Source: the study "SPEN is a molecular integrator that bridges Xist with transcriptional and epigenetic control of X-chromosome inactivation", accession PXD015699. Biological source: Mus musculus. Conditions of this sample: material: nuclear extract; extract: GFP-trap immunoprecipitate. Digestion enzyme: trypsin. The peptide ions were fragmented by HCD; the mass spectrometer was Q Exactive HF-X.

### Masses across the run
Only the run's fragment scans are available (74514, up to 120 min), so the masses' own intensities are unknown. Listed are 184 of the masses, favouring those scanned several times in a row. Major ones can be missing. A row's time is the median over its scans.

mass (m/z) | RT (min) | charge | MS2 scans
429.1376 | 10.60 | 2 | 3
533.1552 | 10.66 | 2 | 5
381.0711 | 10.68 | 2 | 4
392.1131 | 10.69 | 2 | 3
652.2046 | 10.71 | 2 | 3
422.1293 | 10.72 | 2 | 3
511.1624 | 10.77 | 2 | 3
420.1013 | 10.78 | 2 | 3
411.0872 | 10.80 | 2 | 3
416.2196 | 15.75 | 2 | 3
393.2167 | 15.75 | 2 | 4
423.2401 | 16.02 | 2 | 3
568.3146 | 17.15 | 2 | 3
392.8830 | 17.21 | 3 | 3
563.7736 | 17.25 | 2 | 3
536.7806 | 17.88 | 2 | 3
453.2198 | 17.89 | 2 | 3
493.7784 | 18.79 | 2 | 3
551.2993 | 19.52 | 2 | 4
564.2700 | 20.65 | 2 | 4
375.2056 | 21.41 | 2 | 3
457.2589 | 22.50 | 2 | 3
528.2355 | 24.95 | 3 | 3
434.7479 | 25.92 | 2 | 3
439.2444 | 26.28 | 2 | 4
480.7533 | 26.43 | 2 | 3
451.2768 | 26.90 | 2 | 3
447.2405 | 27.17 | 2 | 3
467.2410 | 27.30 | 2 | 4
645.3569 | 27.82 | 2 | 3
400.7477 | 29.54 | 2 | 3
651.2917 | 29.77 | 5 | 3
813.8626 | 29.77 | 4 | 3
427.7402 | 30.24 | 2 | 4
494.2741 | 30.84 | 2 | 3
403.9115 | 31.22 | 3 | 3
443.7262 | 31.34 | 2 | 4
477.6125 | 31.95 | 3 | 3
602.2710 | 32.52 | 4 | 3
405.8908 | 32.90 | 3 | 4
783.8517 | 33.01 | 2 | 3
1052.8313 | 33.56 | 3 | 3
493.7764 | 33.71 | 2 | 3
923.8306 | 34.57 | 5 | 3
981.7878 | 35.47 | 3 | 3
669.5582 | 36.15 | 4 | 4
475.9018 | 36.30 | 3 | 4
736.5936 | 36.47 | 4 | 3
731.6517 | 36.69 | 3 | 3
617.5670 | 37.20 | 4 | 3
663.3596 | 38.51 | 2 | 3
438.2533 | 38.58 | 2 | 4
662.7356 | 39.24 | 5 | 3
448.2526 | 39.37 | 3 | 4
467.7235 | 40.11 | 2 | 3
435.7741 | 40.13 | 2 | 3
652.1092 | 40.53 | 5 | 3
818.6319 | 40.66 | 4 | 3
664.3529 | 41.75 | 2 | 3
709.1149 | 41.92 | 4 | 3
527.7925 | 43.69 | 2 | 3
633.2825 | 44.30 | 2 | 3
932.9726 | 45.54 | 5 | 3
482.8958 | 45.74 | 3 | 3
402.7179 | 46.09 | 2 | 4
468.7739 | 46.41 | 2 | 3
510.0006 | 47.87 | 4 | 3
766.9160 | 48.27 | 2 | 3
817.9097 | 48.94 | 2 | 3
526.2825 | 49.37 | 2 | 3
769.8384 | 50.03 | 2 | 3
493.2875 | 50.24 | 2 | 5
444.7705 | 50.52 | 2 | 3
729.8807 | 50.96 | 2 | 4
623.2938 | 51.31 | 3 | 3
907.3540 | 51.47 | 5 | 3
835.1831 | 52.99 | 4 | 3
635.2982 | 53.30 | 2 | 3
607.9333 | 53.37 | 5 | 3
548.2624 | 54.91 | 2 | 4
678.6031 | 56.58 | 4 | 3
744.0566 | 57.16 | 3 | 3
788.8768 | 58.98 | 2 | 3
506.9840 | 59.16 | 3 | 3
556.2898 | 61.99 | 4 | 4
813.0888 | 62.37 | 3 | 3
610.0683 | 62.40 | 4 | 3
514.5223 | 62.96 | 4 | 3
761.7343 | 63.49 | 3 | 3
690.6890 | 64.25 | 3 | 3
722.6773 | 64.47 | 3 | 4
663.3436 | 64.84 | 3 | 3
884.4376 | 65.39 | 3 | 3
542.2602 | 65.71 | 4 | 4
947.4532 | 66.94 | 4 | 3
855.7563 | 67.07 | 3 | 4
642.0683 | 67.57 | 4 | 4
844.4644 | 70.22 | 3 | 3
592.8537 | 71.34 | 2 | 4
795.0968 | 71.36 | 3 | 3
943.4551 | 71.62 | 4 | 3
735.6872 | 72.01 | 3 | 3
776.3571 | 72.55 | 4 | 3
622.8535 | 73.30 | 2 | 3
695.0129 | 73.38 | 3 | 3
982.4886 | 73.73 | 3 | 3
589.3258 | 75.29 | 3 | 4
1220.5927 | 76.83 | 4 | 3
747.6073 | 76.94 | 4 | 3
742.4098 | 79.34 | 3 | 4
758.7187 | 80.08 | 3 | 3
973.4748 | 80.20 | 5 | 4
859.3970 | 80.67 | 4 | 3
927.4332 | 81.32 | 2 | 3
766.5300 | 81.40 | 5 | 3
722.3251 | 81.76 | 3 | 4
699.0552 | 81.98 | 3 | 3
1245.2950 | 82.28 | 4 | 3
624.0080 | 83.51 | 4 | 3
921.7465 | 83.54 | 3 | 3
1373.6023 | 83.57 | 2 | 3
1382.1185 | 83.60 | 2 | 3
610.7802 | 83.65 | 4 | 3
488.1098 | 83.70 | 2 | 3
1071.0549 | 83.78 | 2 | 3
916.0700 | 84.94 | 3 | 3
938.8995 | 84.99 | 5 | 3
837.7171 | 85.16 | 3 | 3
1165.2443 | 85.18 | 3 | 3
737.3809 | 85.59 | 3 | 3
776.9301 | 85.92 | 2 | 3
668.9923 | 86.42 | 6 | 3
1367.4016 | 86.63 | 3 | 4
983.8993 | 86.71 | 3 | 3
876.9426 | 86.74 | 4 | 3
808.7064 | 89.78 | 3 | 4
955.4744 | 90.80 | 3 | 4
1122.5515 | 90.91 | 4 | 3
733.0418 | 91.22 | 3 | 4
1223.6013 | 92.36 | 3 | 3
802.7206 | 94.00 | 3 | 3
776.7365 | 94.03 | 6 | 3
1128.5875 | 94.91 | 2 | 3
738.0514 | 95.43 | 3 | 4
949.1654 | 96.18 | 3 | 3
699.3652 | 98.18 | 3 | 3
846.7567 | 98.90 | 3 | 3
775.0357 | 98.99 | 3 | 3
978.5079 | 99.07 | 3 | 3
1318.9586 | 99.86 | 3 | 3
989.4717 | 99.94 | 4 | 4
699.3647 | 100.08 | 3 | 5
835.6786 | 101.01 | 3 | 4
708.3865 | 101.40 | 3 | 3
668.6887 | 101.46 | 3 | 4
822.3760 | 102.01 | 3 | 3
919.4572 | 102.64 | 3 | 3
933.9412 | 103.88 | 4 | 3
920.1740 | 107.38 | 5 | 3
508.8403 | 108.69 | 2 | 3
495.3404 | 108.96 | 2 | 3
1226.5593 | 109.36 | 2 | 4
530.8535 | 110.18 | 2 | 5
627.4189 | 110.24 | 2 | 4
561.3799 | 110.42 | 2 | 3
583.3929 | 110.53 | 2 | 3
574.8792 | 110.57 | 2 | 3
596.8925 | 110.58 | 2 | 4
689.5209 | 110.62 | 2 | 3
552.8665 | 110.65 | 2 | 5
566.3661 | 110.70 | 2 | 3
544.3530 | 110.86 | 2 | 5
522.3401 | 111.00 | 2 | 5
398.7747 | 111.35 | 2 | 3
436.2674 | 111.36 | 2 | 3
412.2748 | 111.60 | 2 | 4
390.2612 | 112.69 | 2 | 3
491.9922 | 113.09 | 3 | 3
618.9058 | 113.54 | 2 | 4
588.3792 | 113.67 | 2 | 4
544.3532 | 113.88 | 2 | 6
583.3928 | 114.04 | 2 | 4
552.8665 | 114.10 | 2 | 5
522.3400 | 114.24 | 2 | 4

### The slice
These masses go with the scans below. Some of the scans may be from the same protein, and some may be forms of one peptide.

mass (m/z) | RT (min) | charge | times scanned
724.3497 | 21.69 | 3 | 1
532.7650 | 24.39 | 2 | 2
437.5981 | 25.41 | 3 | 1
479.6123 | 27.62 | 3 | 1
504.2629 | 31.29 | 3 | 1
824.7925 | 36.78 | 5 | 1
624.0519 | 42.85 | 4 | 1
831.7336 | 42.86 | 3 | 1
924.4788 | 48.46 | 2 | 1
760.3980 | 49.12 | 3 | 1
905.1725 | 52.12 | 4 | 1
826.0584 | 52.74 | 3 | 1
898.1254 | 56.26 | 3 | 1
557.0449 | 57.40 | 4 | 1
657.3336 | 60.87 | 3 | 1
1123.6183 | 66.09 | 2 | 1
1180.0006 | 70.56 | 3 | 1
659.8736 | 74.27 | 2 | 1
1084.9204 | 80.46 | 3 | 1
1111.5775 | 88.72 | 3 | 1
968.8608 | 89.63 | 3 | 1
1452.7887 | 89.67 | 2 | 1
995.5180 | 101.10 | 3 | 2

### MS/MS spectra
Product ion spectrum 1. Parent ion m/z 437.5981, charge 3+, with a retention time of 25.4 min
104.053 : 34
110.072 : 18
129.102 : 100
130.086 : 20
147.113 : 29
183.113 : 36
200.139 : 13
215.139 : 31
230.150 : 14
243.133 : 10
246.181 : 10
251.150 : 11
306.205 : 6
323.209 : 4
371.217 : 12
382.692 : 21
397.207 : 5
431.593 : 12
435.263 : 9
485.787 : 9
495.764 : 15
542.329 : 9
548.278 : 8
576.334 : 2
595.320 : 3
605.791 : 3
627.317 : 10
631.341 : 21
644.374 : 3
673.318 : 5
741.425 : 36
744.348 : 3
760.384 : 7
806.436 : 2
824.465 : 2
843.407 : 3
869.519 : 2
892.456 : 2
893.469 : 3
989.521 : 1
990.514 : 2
Annotation:
129.102: y1-H2O
130.086: y1-NH3
147.113: y1
200.139: a2
323.209: b3-H2O
371.217: y6++
431.593: prec-H2O+++
435.263: y7++
485.787: y8++
542.329: y9++
595.320: internal PQQQI
644.374: y5
741.425: y6
869.519: y7
Best hit: QVLTKPQQQIK
Chance of being right: 99%
From: Zinc finger protein 532 (Znf532, Q6NXK2)

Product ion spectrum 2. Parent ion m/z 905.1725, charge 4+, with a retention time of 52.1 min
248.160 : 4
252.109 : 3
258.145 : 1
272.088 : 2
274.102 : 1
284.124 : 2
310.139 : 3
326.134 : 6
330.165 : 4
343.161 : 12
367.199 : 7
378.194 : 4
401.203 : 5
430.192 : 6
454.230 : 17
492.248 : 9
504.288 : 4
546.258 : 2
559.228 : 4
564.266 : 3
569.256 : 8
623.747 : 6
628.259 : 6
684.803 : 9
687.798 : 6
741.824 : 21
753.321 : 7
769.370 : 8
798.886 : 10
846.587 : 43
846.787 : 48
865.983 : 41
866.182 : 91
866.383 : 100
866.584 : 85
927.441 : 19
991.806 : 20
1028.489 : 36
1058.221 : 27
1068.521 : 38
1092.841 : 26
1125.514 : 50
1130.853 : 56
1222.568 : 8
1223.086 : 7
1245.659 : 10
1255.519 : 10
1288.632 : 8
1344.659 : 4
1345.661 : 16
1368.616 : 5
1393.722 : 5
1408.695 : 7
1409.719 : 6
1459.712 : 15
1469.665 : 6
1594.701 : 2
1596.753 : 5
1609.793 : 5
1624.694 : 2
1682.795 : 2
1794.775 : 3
Annotation:
274.102: internal SEG
326.134: b3-NH3
343.161: b3
367.199: y3
430.192: b4
454.230: y4
569.256: y5
628.259: b6-H2O
684.803: b13++
741.824: b14++
769.370: y7
798.886: y15++
927.441: y9
1028.489: y10
1068.521: y21++
1130.853: y33+++
1222.568: y24++
1288.632: y12
1345.661: y13
1368.616: b13
1459.712: y14
1596.753: y15
Best hit: NIDSSEGVEKDGHNPTGNGLHNGFLTASSLDSYGK
Chance of being right: 90%
From: Zinc finger protein 532 (Znf532, Q6NXK2)

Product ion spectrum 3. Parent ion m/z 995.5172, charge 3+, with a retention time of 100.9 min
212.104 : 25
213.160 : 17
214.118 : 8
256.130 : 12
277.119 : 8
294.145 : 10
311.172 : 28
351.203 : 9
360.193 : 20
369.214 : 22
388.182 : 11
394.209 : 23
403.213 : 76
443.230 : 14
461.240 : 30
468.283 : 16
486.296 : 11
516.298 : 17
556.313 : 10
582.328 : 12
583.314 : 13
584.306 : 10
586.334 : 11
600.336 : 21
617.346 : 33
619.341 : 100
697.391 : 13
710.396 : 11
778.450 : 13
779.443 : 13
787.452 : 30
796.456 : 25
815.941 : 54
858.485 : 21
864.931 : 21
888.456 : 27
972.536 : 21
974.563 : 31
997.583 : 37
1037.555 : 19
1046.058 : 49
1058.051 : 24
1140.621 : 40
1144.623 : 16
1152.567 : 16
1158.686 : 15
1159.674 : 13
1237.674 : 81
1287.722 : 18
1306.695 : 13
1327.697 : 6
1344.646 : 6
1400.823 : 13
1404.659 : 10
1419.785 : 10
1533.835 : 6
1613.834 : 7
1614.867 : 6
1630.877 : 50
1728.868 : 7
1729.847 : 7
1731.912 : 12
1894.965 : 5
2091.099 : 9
Annotation:
212.104: internal NP
213.160: b2
214.118: internal VN
311.172: internal VNP
360.193: internal PVY
369.214: b4-H2O
388.182: internal SSVN
403.213: y3
443.230: internal TLPM
461.240: internal PVYT
468.283: b5-H2O
486.296: b5
516.298: y4
556.313: internal PVPVY
582.328: b6-H2O
583.314: b6-NH3
600.336: b6
617.346: y5
619.341: y12++
697.391: b7
710.396: y14-H3PO4++
778.450: b8-H2O
787.452: y7
796.456: b8
815.941: y16-H3PO4++
858.485: y8
864.931: y16++
972.536: y9
974.563: b10-H2O
1046.058: y20-H3PO4++
1140.621: y11
1237.674: y12
1306.695: y13-H3PO4
1419.785: y14-H3PO4
1533.835: y15-H3PO4
1630.877: y16-H3PO4
1728.868: y16
1729.847: b16-H2O
1731.912: y17-H3PO4
2091.099: y20-H3PO4
Best hit: VLSSVNPVPVYTPNLS[Phospho]PPANAGITLPMR
Chance of being right: 99%
From: Zinc finger protein 532 (Znf532, Q6NXK2)

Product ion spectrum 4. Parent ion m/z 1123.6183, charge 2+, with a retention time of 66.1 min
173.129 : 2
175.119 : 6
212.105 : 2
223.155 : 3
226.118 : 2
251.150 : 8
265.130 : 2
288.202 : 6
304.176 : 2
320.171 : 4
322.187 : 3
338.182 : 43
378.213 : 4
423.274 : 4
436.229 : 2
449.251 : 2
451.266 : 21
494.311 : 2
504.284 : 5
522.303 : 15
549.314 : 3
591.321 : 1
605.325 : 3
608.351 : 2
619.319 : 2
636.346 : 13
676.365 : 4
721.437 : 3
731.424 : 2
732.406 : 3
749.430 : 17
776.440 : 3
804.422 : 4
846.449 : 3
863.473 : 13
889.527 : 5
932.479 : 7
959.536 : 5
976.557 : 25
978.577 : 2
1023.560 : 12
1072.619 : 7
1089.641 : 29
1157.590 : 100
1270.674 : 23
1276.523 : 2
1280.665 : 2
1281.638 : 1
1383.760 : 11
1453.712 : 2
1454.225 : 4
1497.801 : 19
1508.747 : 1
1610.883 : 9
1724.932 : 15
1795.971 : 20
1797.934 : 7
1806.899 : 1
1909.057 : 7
Annotation:
173.129: a2
175.119: y1
223.155: internal HL-CO
226.118: internal PQ
251.150: internal HL
288.202: y2
320.171: b3-H2O
322.187: internal HLA
338.182: b3
423.274: a4
436.229: internal HLAN
451.266: b4
494.311: a5
522.303: b5
605.325: y5
608.351: a6
619.319: b6-NH3
636.346: b6
676.365: y6
721.437: a7
731.424: b7-H2O
732.406: b7-NH3
749.430: b7
804.422: y7
846.449: b8-NH3
863.473: b8
932.479: y9
959.536: b9-NH3
976.557: b9
1023.560: y19++
1072.619: b10-NH3
1089.641: b10
1157.590: y11
1270.674: y12
1383.760: y13
1497.801: y14
1610.883: y15
1724.932: y16
1795.971: y17
1909.057: y18
Best hit: TVHLANLNLLPQGAQATSELR
Chance of being right: 99%
From: Zinc finger protein 532 (Znf532, Q6NXK2)

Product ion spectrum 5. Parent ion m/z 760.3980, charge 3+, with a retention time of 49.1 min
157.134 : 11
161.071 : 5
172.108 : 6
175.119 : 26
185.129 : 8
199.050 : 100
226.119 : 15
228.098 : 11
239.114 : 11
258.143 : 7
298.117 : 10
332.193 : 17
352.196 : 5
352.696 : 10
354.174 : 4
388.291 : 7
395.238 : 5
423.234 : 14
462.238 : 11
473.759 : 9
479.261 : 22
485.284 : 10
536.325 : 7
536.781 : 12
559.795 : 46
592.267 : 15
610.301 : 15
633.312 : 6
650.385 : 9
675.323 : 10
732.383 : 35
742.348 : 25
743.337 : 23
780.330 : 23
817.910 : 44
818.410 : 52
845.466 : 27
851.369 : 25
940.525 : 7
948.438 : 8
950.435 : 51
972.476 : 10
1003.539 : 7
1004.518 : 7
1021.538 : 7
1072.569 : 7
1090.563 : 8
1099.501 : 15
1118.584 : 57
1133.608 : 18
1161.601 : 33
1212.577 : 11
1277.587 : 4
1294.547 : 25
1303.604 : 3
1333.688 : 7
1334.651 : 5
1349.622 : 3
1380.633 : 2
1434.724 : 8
Annotation:
388.291: y3
423.234: b8++
473.759: b9++
536.781: b11-H2O++
559.795: y9++
633.312: b6
650.385: y5
732.383: b7
845.466: b8
1003.539: b10
1004.518: y8-NH3
1021.538: y8
1072.569: b11-H2O
1090.563: b11
1118.584: y9
1133.608: a12
1161.601: b12
1333.688: y12
1434.724: y13
Best hit: AGFRSNVLTGSAPQQDFDKLK
Chance of being right: 99%
From: Zinc finger protein 532 (Znf532, Q6NXK2)

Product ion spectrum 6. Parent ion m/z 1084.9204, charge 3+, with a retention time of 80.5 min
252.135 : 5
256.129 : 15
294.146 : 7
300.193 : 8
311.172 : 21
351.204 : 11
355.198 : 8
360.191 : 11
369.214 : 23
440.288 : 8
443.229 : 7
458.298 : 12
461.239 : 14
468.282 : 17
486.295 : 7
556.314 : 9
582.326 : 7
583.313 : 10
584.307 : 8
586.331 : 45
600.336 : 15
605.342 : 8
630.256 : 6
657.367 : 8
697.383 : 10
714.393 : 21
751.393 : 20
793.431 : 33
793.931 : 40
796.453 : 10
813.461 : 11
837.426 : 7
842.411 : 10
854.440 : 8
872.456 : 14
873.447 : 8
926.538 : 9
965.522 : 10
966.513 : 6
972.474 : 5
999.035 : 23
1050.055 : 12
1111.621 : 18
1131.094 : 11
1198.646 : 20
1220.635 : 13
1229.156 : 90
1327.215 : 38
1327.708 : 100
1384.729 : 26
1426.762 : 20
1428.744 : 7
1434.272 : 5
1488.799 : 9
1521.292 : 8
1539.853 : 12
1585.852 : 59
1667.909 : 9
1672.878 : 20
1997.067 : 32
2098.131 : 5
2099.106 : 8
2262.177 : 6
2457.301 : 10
Compared with scan 3, the neutral mass is about 268.21 Da heavier. Shared peaks include scan 3's b5, b6, b7 and b8. Moved by the same mass, divided by the ion's charge: scan 3's y16 to 1997.067 (y19 here), y16++ to 999.035 (y19++ here).
Annotation:
300.193: b3
311.172: internal VNP
360.191: internal PVY
369.214: b4-H2O
458.298: a5
461.239: internal PVYT
468.282: b5-H2O
486.295: b5
556.314: internal PVPVY
582.326: b6-H2O
583.313: b6-NH3
600.336: b6
697.383: b7
751.393: y6
793.431: y15++
793.931: y15++ isotope
796.453: b8
965.522: y8
999.035: y19++
1131.094: y21++
1220.635: y23-NH3++
1229.156: y23++
1327.215: y25++
1327.708: y25++ isotope
1488.799: y14
1585.852: y15
1667.909: b16
1672.878: y16
1997.067: y19
2098.131: y20
2457.301: y23
Best hit: VLSSVNPVPVYTPNLSPPANAGITLPMRGYK
Chance of being right: 90%
From: Zinc finger protein 532 (Znf532, Q6NXK2)

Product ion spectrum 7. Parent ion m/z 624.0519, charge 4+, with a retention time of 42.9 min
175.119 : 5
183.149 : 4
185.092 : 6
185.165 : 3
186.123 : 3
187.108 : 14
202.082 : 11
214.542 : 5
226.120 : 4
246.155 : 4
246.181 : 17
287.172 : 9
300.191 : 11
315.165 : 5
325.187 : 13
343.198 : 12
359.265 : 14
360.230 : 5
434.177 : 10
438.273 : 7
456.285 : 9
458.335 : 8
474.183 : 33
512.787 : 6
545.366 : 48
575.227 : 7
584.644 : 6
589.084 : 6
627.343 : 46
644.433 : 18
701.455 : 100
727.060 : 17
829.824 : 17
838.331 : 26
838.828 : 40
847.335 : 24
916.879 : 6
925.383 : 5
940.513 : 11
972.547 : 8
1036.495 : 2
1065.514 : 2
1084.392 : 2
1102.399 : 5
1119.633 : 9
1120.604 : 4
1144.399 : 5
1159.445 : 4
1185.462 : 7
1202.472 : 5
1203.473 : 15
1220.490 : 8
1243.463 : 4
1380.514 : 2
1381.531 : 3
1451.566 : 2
Annotation:
185.092: internal PS
187.108: internal VS
246.181: y2
300.191: internal SVI
343.198: internal VGVS
359.265: y3
434.177: b4-NH3
458.335: y4
474.183: internal PSSSD
545.366: y5
644.433: y6
701.455: y7
838.331: b16-H2O++
838.828: b16-NH3++
847.335: b16++
925.383: b18++
1202.472: b11-H2O
1203.473: b11-NH3
1220.490: b11
Best hit: QNAHVDDDSHTPSSSDVGVSVIVK
Chance of being right: 90%
From: Zinc finger protein 532 (Znf532, Q6NXK2)

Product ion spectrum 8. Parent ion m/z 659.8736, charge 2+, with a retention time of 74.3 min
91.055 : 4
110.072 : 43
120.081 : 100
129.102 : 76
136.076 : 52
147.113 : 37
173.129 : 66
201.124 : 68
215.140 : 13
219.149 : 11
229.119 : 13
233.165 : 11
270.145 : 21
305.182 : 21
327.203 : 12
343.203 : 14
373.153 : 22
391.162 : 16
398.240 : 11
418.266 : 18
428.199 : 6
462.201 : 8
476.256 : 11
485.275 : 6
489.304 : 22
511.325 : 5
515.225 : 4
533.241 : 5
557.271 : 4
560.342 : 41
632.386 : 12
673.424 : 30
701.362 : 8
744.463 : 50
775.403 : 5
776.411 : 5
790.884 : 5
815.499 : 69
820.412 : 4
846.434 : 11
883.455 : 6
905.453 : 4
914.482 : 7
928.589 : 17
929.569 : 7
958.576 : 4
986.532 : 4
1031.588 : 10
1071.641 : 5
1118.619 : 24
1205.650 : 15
Annotation:
129.102: y1-H2O
147.113: y1
173.129: a2
201.124: b2
270.145: b3-H2O
305.182: y3
327.203: internal AAIA
373.153: b4-H2O
391.162: b4
418.266: y4
489.304: y5
557.271: b6-H2O
560.342: y6
673.424: y7
744.463: y8
815.499: y9
928.589: y10
1031.588: y11
1118.619: y12
1205.650: y13
Best hit: LSSCIAAIAALSAK
Chance of being right: 99%
From: Zinc finger protein 532 (Znf532, Q6NXK2)

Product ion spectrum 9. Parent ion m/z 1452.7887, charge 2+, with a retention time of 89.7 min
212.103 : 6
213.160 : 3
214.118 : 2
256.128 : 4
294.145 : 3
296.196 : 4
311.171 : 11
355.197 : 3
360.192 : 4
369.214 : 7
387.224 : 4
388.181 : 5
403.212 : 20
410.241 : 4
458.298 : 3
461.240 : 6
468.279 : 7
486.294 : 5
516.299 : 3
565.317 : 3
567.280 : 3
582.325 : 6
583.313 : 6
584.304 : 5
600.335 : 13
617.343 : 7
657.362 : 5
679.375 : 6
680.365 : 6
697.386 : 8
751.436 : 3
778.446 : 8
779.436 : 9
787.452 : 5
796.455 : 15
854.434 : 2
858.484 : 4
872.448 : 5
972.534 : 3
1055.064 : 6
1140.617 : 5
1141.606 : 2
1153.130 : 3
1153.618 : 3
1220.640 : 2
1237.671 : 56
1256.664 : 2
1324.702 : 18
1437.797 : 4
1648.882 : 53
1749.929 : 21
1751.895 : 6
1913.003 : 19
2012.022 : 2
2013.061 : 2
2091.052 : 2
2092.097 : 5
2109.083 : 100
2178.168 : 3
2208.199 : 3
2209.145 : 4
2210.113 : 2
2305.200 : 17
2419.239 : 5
Against scan 3, this peptide measures about 79.97 Da lighter. Recurring here: that scan's y3, y4, y5, y7, y8, y9, y11 and y12. Moved by the same mass: scan 3's y16 to 1648.882.
Annotation:
212.103: internal NP
213.160: b2
214.118: internal VN
296.196: internal VPV
311.171: internal VNP
360.192: internal PVY
369.214: b4-H2O
387.224: b4
388.181: internal SSVN
403.212: y3
410.241: internal VNPV
458.298: a5
461.240: internal PVYT
468.279: b5-H2O
486.294: b5
516.299: y4
582.325: b6-H2O
583.313: b6-NH3
600.335: b6
617.343: y5
657.362: internal PVPVYT
679.375: b7-H2O
680.365: b7-NH3
697.386: b7
778.446: b8-H2O
779.436: b8-NH3
787.452: y7
796.455: b8
858.484: y8
972.534: y9
1055.064: y20++
1140.617: y11
1153.130: y22++
1220.640: y12-NH3
1237.671: y12
1256.664: b12
1324.702: y13
1437.797: y14
1648.882: y16
1749.929: y17
1913.003: y18
2092.097: y20-NH3
2109.083: y20
2208.199: y21
2305.200: y22
2419.239: y23
Best hit: VLSSVNPVPVYTPNLSPPANAGITLPMR
Chance of being right: 99%
From: Zinc finger protein 532 (Znf532, Q6NXK2)

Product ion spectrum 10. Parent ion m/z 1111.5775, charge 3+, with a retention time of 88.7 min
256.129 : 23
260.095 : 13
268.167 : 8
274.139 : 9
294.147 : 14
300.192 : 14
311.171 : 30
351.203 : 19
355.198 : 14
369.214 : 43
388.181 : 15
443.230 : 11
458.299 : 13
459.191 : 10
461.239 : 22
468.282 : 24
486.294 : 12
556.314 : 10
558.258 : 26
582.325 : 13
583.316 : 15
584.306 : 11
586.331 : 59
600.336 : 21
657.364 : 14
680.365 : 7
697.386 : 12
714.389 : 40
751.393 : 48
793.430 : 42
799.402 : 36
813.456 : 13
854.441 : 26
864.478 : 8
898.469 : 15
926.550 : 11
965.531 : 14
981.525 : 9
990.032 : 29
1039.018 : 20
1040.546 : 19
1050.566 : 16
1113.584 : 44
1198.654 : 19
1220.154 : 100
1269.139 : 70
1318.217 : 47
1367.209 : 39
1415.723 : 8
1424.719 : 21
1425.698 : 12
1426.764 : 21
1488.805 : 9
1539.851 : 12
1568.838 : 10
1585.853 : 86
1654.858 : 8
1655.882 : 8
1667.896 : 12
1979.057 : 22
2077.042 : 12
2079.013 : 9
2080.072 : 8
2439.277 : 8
Relative to scan 6, this peptide measures about 79.97 Da heavier. Shared peaks include scan 6's b5, b6, b7, y6, y8, y14, y15 and y15++. Shifted by that mass, divided by the ion's charge: scan 6's y19 to 2077.042, y19++ to 1039.018, y23++ to 1269.139, y25++ to 1367.209.
Annotation:
256.129: internal SSV-H2O
274.139: internal SSV
300.192: b3
311.171: internal VNP
369.214: b4-H2O
388.181: internal SSVN
458.299: a5
461.239: internal PVYT
468.282: b5-H2O
486.294: b5
556.314: internal PVPVY
582.325: b6-H2O
583.316: b6-NH3
600.336: b6
657.364: internal PVPVYT
680.365: b7-NH3
697.386: b7
751.393: y6
793.430: y15++
864.478: y7
965.531: y8
990.032: y19-H3PO4++
1039.018: y19++
1040.546: y20-H3PO4++
1220.154: y23-H3PO4++
1269.139: y23++
1318.217: y25-H3PO4++
1367.209: y25++
1415.723: y26-NH3++
1488.805: y14
1568.838: y15-NH3
1585.853: y15
1654.858: y16-H3PO4
1979.057: y19-H3PO4
2077.042: y19
2439.277: y23-H3PO4
Best hit: VLSSVNPVPVYTPNLS[Phospho]PPANAGITLPMRGYK
Chance of being right: 85%
Competing matches: anything else - 15%
From: Zinc finger protein 532 (Znf532, Q6NXK2)

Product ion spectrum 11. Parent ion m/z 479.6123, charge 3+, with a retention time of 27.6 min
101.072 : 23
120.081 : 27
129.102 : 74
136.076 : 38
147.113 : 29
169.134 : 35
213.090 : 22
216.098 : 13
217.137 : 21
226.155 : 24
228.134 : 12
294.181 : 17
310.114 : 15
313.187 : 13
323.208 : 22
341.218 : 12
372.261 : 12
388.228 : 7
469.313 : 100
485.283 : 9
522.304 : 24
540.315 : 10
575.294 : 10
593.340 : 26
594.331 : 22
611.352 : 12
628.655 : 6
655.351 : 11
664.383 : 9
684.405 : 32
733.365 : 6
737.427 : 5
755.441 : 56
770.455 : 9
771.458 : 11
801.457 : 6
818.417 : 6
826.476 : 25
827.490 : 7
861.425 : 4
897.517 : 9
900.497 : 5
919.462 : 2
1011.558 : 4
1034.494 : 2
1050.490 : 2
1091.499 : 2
Annotation:
101.072: a1
129.102: y1-H2O
147.113: y1
216.098: internal SQ
226.155: internal PK
228.134: internal IN
313.187: b3
323.208: internal PPK
341.218: internal IIN
372.261: y3
469.313: y4
522.304: b5-H2O
540.315: b5
593.340: b6-H2O
611.352: b6
664.383: b7-H2O
684.405: y6
737.427: y7-H2O
755.441: y7
826.476: y8
897.517: y9
1011.558: y10
Best hit: QAIINAAASQPPKK
Chance of being right: 99%
From: Zinc finger protein 532 (Znf532, Q6NXK2)

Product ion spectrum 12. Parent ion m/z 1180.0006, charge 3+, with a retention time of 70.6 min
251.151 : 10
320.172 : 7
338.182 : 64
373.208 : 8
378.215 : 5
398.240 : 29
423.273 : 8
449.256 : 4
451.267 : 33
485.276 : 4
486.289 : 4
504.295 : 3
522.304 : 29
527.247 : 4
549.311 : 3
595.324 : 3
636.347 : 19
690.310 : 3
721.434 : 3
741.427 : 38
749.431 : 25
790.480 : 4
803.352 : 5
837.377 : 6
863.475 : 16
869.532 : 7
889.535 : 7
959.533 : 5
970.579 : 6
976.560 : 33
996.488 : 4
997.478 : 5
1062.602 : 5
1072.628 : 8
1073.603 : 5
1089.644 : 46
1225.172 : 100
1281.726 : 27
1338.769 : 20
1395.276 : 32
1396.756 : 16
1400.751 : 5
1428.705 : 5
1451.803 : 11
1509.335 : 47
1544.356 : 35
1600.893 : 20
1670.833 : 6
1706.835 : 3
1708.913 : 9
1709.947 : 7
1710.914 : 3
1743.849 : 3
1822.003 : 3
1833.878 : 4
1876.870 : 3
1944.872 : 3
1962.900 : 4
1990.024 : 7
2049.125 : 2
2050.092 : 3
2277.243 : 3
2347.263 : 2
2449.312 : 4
Relative to scan 4, the neutral mass is about 1291.76 Da heavier. Recurring here: that scan's b3, b4, b5, b6, b7, b8, b9 and b10. Shifted by that mass: that scan's y11 to 2449.312 (y22 here).
Annotation:
251.151: internal HL
320.172: b3-H2O
338.182: b3
423.273: a4
451.267: b4
504.295: b5-H2O
522.304: b5
595.324: internal PQQQI
636.347: b6
721.434: a7
741.427: y6
749.431: b7
790.480: y13++
863.475: b8
869.532: y7
889.535: y15-H2O++
959.533: b9-NH3
970.579: y8
976.560: b9
1072.628: b10-NH3
1089.644: b10
1225.172: y22++
1281.726: y23++
1395.276: y25++
1451.803: y26++
1544.356: y28++
1600.893: y29++
1709.947: y31-H2O++
2449.312: y22
Best hit: TVHLANLNLLPQGAQATSELRQVLTKPQQQIK
Chance of being right: 90%
From: Zinc finger protein 532 (Znf532, Q6NXK2)

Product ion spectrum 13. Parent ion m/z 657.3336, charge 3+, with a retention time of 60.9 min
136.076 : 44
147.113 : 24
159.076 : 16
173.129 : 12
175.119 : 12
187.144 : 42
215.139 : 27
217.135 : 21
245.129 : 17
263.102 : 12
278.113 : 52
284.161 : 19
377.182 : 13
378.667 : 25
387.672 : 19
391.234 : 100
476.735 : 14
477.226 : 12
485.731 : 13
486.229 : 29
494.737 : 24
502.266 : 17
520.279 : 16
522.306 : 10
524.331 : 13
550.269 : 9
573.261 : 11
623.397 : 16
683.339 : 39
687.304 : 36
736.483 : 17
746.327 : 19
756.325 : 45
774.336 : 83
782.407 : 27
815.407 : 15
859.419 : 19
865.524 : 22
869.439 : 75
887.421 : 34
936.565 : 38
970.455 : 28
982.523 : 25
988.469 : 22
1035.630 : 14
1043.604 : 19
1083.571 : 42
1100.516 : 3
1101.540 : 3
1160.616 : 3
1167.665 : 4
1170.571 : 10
Annotation:
136.076: imm. Y
147.113: y1
187.144: internal IT-CO
215.139: internal IT
217.135: internal PF-CO
245.129: internal PF
378.667: b7-H2O++
387.672: b7++
391.234: y3
485.731: b9-H2O++
486.229: b4
494.737: b9++
502.266: y4-H2O
520.279: y4
573.261: b5
683.339: y5
687.304: b6
756.325: b7-H2O
774.336: b7
782.407: y6
869.439: y7
887.421: b8
970.455: b9-H2O
982.523: y8
988.469: b9
1083.571: y9
1170.571: b11-H2O
Best hit: REAESNSITLSVYEPFK
Chance of being right: 99%
From: Zinc finger protein 532 (Znf532, Q6NXK2)
Probably mixed in: YNVAELVVHIR, charge 2, m/z 656.87; its peaks: y1 175.119, b2 278.113, b3 377.182, y4 524.331, y5 623.397, y6 736.483, y7 865.524, y8 936.565, y9 1035.630

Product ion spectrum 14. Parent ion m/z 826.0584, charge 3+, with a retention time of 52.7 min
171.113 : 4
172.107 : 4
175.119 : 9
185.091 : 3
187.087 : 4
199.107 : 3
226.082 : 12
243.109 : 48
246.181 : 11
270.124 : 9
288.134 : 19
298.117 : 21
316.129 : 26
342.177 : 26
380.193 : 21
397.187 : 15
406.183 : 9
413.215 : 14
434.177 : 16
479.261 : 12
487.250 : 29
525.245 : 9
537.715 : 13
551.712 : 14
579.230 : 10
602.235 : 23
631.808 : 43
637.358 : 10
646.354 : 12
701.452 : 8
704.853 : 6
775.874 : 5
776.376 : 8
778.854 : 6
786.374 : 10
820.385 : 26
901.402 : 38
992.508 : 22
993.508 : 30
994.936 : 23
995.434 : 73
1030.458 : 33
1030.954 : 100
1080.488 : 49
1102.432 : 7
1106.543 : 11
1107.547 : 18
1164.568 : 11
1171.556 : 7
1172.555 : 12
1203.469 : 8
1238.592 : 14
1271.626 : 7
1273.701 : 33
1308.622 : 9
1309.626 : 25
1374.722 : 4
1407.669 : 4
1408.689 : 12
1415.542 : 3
Against scan 7, this peptide measures about 17.03 Da lighter. The peaks in common include scan 7's y2 and y7. Moved by the same mass: that scan's b11 to 1203.469.
Annotation:
226.082: b2
246.181: y2
316.129: b6-NH3++
406.183: a4
434.177: b4
551.712: b10++
602.235: b11++
637.358: y13++
701.452: y7
820.385: prec-NH3+++
1102.432: b10
1203.469: b11
1273.701: y13
Best hit: [Gln->pyro-Glu]-QNAHVDDDSHTPSSSDVGVSVIVK
Chance of being right: 90%
From: Zinc finger protein 532 (Znf532, Q6NXK2)

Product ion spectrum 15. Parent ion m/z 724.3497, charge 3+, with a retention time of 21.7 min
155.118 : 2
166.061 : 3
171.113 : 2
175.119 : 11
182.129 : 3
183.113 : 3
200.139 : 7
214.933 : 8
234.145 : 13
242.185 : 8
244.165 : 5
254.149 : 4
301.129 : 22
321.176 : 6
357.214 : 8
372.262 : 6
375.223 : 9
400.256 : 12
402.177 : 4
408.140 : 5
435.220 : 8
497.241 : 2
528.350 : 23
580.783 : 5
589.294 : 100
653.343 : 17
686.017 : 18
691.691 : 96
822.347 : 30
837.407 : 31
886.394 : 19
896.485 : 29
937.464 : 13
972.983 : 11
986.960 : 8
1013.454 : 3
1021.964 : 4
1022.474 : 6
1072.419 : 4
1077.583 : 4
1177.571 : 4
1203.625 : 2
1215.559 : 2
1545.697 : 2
Annotation:
182.129: b2-H2O
183.113: b2-NH3
200.139: b2
234.145: y2
242.185: internal LK
321.176: y3
372.262: a4
400.256: b4
435.220: y4
528.350: b5
580.783: y11-NH3++
589.294: y11++
691.691: prec-H3PO4+++
822.347: y15++
886.394: y16++
896.485: b9-H3PO4
937.464: y18-H3PO4++
972.983: y19-H3PO4++
1013.454: y19-NH3++
1021.964: y19++
1022.474: y19++ isotope
1177.571: y11
1545.697: y15-H3PO4
Best hit: KASLKPSDS[Phospho]PRSVSSENSSK
Chance of being right: 70%
Competing matches: KASLKPS[Phospho]DSPRSVSSENSSK - 10%; KASLKPSDSPRSVS[Phospho]SENSSK - 5%; anything else - 15%
From: Zinc finger protein 532 (Znf532, Q6NXK2)

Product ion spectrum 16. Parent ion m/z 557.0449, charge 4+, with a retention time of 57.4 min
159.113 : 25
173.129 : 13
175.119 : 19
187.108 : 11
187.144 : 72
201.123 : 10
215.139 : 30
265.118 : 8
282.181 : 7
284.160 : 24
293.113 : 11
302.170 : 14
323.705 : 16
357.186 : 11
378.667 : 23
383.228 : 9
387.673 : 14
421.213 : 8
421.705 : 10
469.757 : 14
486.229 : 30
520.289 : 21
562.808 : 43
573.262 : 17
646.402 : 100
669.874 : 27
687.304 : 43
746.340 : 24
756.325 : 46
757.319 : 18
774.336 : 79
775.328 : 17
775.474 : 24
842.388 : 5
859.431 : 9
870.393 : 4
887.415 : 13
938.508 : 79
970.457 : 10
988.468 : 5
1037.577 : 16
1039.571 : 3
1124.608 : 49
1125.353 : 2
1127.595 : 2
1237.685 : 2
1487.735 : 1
Against scan 13, this peptide measures about 255.17 Da heavier. The peaks in common include that scan's b4, b5, b6, b7, b7++, b8 and b9. Moved by the same mass: that scan's y3 to 646.402 (y5 here), y5 to 938.508 (y7 here), y6 to 1037.577 (y8 here), y7 to 1124.608 (y9 here), y8 to 1237.685 (y10 here).
Annotation:
159.113: internal SV-CO
173.129: internal SI-CO
175.119: y1
187.108: internal SV
187.144: internal IT-CO
201.123: internal SI
215.139: internal IT
265.118: internal YE-CO
284.160: internal SIT-H2O
293.113: internal YE
302.170: internal SIT
323.705: y5++
357.186: b3
378.667: b7-H2O++
387.673: b7++
469.757: y7++
486.229: b4
562.808: y9++
573.262: b5
646.402: y5
669.874: y11++
687.304: b6
746.340: a7
756.325: b7-H2O
774.336: b7
859.431: a8
870.393: b8-NH3
887.415: b8
938.508: y7
970.457: b9-H2O
988.468: b9
1037.577: y8
1124.608: y9
1237.685: y10
Best hit: REAESNSITLSVYEPFKVR
Chance of being right: 99%
From: Zinc finger protein 532 (Znf532, Q6NXK2)

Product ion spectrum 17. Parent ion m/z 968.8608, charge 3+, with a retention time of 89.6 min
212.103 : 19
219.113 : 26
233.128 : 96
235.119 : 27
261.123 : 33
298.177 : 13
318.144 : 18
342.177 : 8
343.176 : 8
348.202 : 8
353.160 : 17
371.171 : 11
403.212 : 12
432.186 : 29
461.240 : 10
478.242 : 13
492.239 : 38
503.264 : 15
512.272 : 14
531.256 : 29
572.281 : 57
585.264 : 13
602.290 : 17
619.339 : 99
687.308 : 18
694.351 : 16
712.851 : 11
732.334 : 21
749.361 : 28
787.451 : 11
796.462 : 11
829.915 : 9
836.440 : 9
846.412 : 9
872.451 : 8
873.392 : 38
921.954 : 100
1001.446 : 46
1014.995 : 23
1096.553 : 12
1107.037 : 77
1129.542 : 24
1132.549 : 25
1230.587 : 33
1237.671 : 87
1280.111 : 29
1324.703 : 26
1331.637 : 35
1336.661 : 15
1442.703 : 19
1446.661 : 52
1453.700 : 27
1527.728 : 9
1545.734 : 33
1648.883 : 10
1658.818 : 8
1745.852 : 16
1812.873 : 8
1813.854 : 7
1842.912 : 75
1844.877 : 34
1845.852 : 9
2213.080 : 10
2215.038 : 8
The same neutral mass as scan 9, in a different charge state and at about the same time. Shared peaks include scan 9's b8, y3, y7, y12, y13 and y16.
Annotation:
403.212: y3
619.339: y12++
787.451: y7
796.462: b8
1237.671: y12
1324.703: y13
1648.883: y16
Best hit: VLSSVNPVPVYTPNLSPPANAGITLPMR
Chance of being right: 60%
Competing matches: anything else - 40%
From: Zinc finger protein 532 (Znf532, Q6NXK2), if the peptide is right

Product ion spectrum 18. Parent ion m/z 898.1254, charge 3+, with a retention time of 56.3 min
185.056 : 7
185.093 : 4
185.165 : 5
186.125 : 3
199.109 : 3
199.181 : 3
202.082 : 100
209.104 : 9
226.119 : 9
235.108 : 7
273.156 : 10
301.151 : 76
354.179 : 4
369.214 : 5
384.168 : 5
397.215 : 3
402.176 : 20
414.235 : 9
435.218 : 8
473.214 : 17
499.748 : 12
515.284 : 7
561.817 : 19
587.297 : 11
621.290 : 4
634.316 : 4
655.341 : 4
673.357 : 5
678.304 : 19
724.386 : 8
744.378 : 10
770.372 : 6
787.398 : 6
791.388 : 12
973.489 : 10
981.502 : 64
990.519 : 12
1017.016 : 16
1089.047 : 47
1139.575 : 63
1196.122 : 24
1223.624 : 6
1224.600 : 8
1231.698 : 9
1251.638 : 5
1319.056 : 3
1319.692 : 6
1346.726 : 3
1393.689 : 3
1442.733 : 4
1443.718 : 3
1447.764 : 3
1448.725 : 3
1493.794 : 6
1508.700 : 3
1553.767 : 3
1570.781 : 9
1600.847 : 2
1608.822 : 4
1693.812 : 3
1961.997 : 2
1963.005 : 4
Annotation:
185.056: b2-NH3
202.082: b2
226.119: internal PQ
273.156: a3
301.151: b3
354.179: internal PQQ
414.235: b4
435.218: y4
515.284: b5
621.290: y6
678.304: y7
791.388: y8
973.489: y10-NH3
981.502: y18++
990.519: y10
1017.016: y19++
1089.047: y21++
1139.575: y22++
1196.122: y23++
1231.698: y12
1346.726: y13
1493.794: y14
1608.822: y15
1961.997: y18
1963.005: y18 isotope
Best hit: SNVLTGSAPQQDFDKLKALGGENSSK selected as M+1
Chance of being right: 99%
From: Zinc finger protein 532 (Znf532, Q6NXK2)

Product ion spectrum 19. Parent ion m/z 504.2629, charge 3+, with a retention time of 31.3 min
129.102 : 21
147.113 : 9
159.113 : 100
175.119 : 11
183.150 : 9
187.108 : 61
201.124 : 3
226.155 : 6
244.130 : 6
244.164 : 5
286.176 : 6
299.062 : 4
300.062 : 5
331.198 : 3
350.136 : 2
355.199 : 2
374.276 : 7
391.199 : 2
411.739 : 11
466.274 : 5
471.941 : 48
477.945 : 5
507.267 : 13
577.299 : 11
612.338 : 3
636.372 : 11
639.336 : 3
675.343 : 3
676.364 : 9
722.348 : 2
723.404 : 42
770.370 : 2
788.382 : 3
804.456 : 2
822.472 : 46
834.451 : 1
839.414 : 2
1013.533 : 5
Annotation:
129.102: y1-H2O
147.113: y1
226.155: y2-H2O
244.164: y2
331.198: y3
507.267: y9++
577.299: b6-H2O
612.338: y11++
723.404: b7
770.370: y7-H2O
788.382: y7
1013.533: y9
Best hit: EASPLPKEVNDSPK
Chance of being right: 90%
From: Zinc finger protein 532 (Znf532, Q6NXK2)
Probably mixed in: SVVSFDKVK, charge 2, m/z 504.79; its peaks: b2 187.108, b3 286.176, y3 374.276, y5 636.372, y7 822.472

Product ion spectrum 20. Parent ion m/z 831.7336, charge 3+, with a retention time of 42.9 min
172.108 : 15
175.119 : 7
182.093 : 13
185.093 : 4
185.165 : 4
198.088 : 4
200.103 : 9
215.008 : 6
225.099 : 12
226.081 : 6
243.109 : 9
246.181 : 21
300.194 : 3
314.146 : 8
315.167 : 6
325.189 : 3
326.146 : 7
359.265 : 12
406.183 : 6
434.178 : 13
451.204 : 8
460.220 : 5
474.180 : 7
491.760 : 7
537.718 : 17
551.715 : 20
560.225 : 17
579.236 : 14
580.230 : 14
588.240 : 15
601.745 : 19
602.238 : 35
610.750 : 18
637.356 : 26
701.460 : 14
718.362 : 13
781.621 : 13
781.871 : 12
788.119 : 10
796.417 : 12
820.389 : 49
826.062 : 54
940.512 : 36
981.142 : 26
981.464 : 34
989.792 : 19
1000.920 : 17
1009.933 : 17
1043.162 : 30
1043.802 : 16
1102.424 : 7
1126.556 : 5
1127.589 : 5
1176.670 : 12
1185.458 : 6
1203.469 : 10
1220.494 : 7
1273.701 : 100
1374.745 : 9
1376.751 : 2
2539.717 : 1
The same neutral mass as scan 7, at another charge and at about the same time. The peaks in common include scan 7's b11, y2, y3 and y7.
Annotation:
185.093: internal PS
225.099: b2-H2O
226.081: b2-NH3
243.109: b2
246.181: y2
300.194: internal SVI
314.146: b3
326.146: internal SHT
359.265: y3
434.178: b4-NH3
451.204: b4
474.180: internal PSSSD
551.715: b10-NH3++
560.225: b10++
601.745: b11-H2O++
602.238: b11-NH3++
610.750: b11++
637.356: y13++
701.460: y7
826.062: prec-NH3+++
1009.933: b20-NH3++
1102.424: b10-NH3
1203.469: b11-NH3
1220.494: b11
1273.701: y13
1374.745: y14
Best hit: QNAHVDDDSHTPSSSDVGVSVIVK
Chance of being right: 90%
From: Zinc finger protein 532 (Znf532, Q6NXK2)

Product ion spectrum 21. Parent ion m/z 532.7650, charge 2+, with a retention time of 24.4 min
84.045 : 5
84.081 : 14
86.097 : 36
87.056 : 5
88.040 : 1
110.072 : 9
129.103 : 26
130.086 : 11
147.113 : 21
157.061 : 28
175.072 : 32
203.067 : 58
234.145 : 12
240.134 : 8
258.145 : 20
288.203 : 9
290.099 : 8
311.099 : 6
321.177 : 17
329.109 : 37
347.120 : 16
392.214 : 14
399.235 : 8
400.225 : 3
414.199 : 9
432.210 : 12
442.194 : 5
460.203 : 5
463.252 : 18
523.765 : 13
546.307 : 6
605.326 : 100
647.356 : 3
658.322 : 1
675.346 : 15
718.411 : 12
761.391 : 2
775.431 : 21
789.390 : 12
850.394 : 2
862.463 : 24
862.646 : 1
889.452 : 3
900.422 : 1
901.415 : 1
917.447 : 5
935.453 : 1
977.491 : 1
Annotation:
84.081: imm. K-NH3
86.097: imm. L/I
88.040: imm. D
129.103: y1-H2O
130.086: y1-NH3
147.113: y1
175.072: a2
203.067: b2
234.145: y2
240.134: internal SGI-H2O
258.145: internal SGI
290.099: b3
321.177: y3
329.109: b4-H2O
347.120: b4
392.214: y4
432.210: a5
442.194: b5-H2O
460.203: b5
463.252: y5
523.765: prec-H2O++
605.326: y7
718.411: y8
775.431: y9
862.463: y10
977.491: y11
Best hit: SDSGIAAAASSK
Chance of being right: 99%
From: Zinc finger protein 532 (Znf532, Q6NXK2)

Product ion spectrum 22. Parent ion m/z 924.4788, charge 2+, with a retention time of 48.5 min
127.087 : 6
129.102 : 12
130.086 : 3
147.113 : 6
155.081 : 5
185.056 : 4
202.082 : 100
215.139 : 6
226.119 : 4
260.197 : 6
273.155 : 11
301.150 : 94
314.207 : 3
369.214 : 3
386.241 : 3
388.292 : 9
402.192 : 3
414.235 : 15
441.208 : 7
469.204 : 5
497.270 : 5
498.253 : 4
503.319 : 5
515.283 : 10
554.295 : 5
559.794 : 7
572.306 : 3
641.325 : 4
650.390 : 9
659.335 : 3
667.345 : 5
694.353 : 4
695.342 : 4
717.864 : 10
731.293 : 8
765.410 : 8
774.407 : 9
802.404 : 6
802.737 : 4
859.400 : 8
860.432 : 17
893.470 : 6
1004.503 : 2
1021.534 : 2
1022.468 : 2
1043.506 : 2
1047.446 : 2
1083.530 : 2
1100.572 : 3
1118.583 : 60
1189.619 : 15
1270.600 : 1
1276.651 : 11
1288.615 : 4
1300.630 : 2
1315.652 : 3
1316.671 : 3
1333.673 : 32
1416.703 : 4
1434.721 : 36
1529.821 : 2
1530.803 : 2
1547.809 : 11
Relative to scan 5, the neutral mass is about 431.23 Da lighter. Recurring here: that scan's y3, y5, y8, y9, y9++, y12 and y13. Moved by the same mass: that scan's b6 to 202.082 (b2 here), b7 to 301.150 (b3 here), b8 to 414.235 (b4 here), b10 to 572.306 (b6 here), b11 to 659.335 (b7 here).
Annotation:
129.102: y1-H2O
130.086: y1-NH3
147.113: y1
185.056: b2-NH3
202.082: b2
215.139: internal LT
226.119: internal PQ
260.197: y2
273.155: a3
301.150: b3
314.207: internal VLT
386.241: a4
388.292: y3
414.235: b4
469.204: internal PQQD
497.270: b5-H2O
498.253: b5-NH3
503.319: y4
515.283: b5
554.295: b6-H2O
559.794: y9++
572.306: b6
641.325: b7-H2O
650.390: y5
659.335: b7
667.345: y12++
717.864: y13++
765.410: y6
774.407: y14++
893.470: y7
1004.503: y8-NH3
1021.534: y8
1100.572: y9-H2O
1118.583: y9
1189.619: y10
1276.651: y11
1315.652: y12-H2O
1333.673: y12
1416.703: y13-H2O
1434.721: y13
1547.809: y14
Best hit: SNVLTGSAPQQDFDKLK
Chance of being right: 99%
From: Zinc finger protein 532 (Znf532, Q6NXK2)

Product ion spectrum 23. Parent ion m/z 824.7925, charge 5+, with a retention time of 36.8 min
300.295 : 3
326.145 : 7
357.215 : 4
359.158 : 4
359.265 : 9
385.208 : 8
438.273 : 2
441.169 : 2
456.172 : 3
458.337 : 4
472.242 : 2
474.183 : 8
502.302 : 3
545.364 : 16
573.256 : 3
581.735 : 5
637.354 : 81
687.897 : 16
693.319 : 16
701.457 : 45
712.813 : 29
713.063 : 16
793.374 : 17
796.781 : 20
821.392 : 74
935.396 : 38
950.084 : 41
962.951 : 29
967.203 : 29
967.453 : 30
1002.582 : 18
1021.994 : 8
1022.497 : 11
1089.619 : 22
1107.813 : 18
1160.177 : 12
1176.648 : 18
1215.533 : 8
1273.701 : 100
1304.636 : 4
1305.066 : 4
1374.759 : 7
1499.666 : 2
Compared with scan 20, the neutral mass is about 1626.75 Da heavier. The peaks in common include scan 20's y3, y7, y13, y13++ and y14.
Annotation:
326.145: internal SHT
357.215: a4
359.158: internal PSSS
359.265: y3
385.208: b4
458.337: y4
472.242: b5
474.183: internal PSSSD
545.364: y5
581.735: b11++
637.354: y13++
693.319: b19+++
701.457: y7
821.392: prec-NH3^5
1002.582: y10
1021.994: y20++
1022.497: y20++ isotope
1089.619: y11
1176.648: y12
1273.701: y13
1305.066: b24++
1374.759: y14
1499.666: b14
Best hit: AAIESGHDDHESHIKQNAHVDDDSHTPSSSDVGVSVIVK
Chance of being right: 90%
From: Zinc finger protein 532 (Znf532, Q6NXK2)

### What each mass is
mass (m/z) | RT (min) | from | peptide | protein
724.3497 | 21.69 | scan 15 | KASLKPSDS[Phospho]PRSVSSENSSK (site uncertain) | Znf532
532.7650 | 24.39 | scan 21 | SDSGIAAAASSK | Znf532
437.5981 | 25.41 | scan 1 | QVLTKPQQQIK | Znf532
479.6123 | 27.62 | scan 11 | QAIINAAASQPPKK | Znf532
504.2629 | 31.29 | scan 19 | EASPLPKEVNDSPK | Znf532
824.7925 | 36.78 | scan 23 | AAIESGHDDHESHIKQNAHVDDDSHTPSSSDVGVSVIVK | Znf532
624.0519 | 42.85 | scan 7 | QNAHVDDDSHTPSSSDVGVSVIVK | Znf532
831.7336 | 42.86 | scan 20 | QNAHVDDDSHTPSSSDVGVSVIVK | Znf532
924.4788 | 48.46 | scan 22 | SNVLTGSAPQQDFDKLK | Znf532
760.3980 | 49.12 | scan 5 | AGFRSNVLTGSAPQQDFDKLK | Znf532
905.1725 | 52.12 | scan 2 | NIDSSEGVEKDGHNPTGNGLHNGFLTASSLDSYGK | Znf532
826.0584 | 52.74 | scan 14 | [Gln->pyro-Glu]-QNAHVDDDSHTPSSSDVGVSVIVK | Znf532
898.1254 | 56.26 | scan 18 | SNVLTGSAPQQDFDKLKALGGENSSK selected as M+1 | Znf532
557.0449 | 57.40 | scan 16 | REAESNSITLSVYEPFKVR | Znf532
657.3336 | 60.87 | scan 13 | REAESNSITLSVYEPFK | Znf532
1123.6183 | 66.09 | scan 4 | TVHLANLNLLPQGAQATSELR | Znf532
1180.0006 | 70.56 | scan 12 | TVHLANLNLLPQGAQATSELRQVLTKPQQQIK | Znf532
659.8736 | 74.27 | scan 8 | LSSCIAAIAALSAK | Znf532
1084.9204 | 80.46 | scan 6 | VLSSVNPVPVYTPNLSPPANAGITLPMRGYK | Znf532
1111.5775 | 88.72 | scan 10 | VLSSVNPVPVYTPNLS[Phospho]PPANAGITLPMRGYK | Znf532
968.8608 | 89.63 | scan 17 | VLSSVNPVPVYTPNLSPPANAGITLPMR (uncertain) | Znf532, if the peptide is right
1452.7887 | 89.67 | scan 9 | VLSSVNPVPVYTPNLSPPANAGITLPMR | Znf532
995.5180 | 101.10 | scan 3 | VLSSVNPVPVYTPNLS[Phospho]PPANAGITLPMR | Znf532

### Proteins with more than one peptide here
- Scans 1, 2, 3, 4, 5, 6, 7, 8, 9, 10, 11, 12, 13, 14, 15, 16, 18, 19, 20, 21, 22 and 23: 18 peptides of Zinc finger protein 532 (Znf532, Q6NXK2). These scans cover residues 28-66, 70-104, 157-186, 202-220, 248-259, 266-279, 295-308, 325-344, 520-565 and 586-616 of its 1036 residues. Scan 17 may belong here too.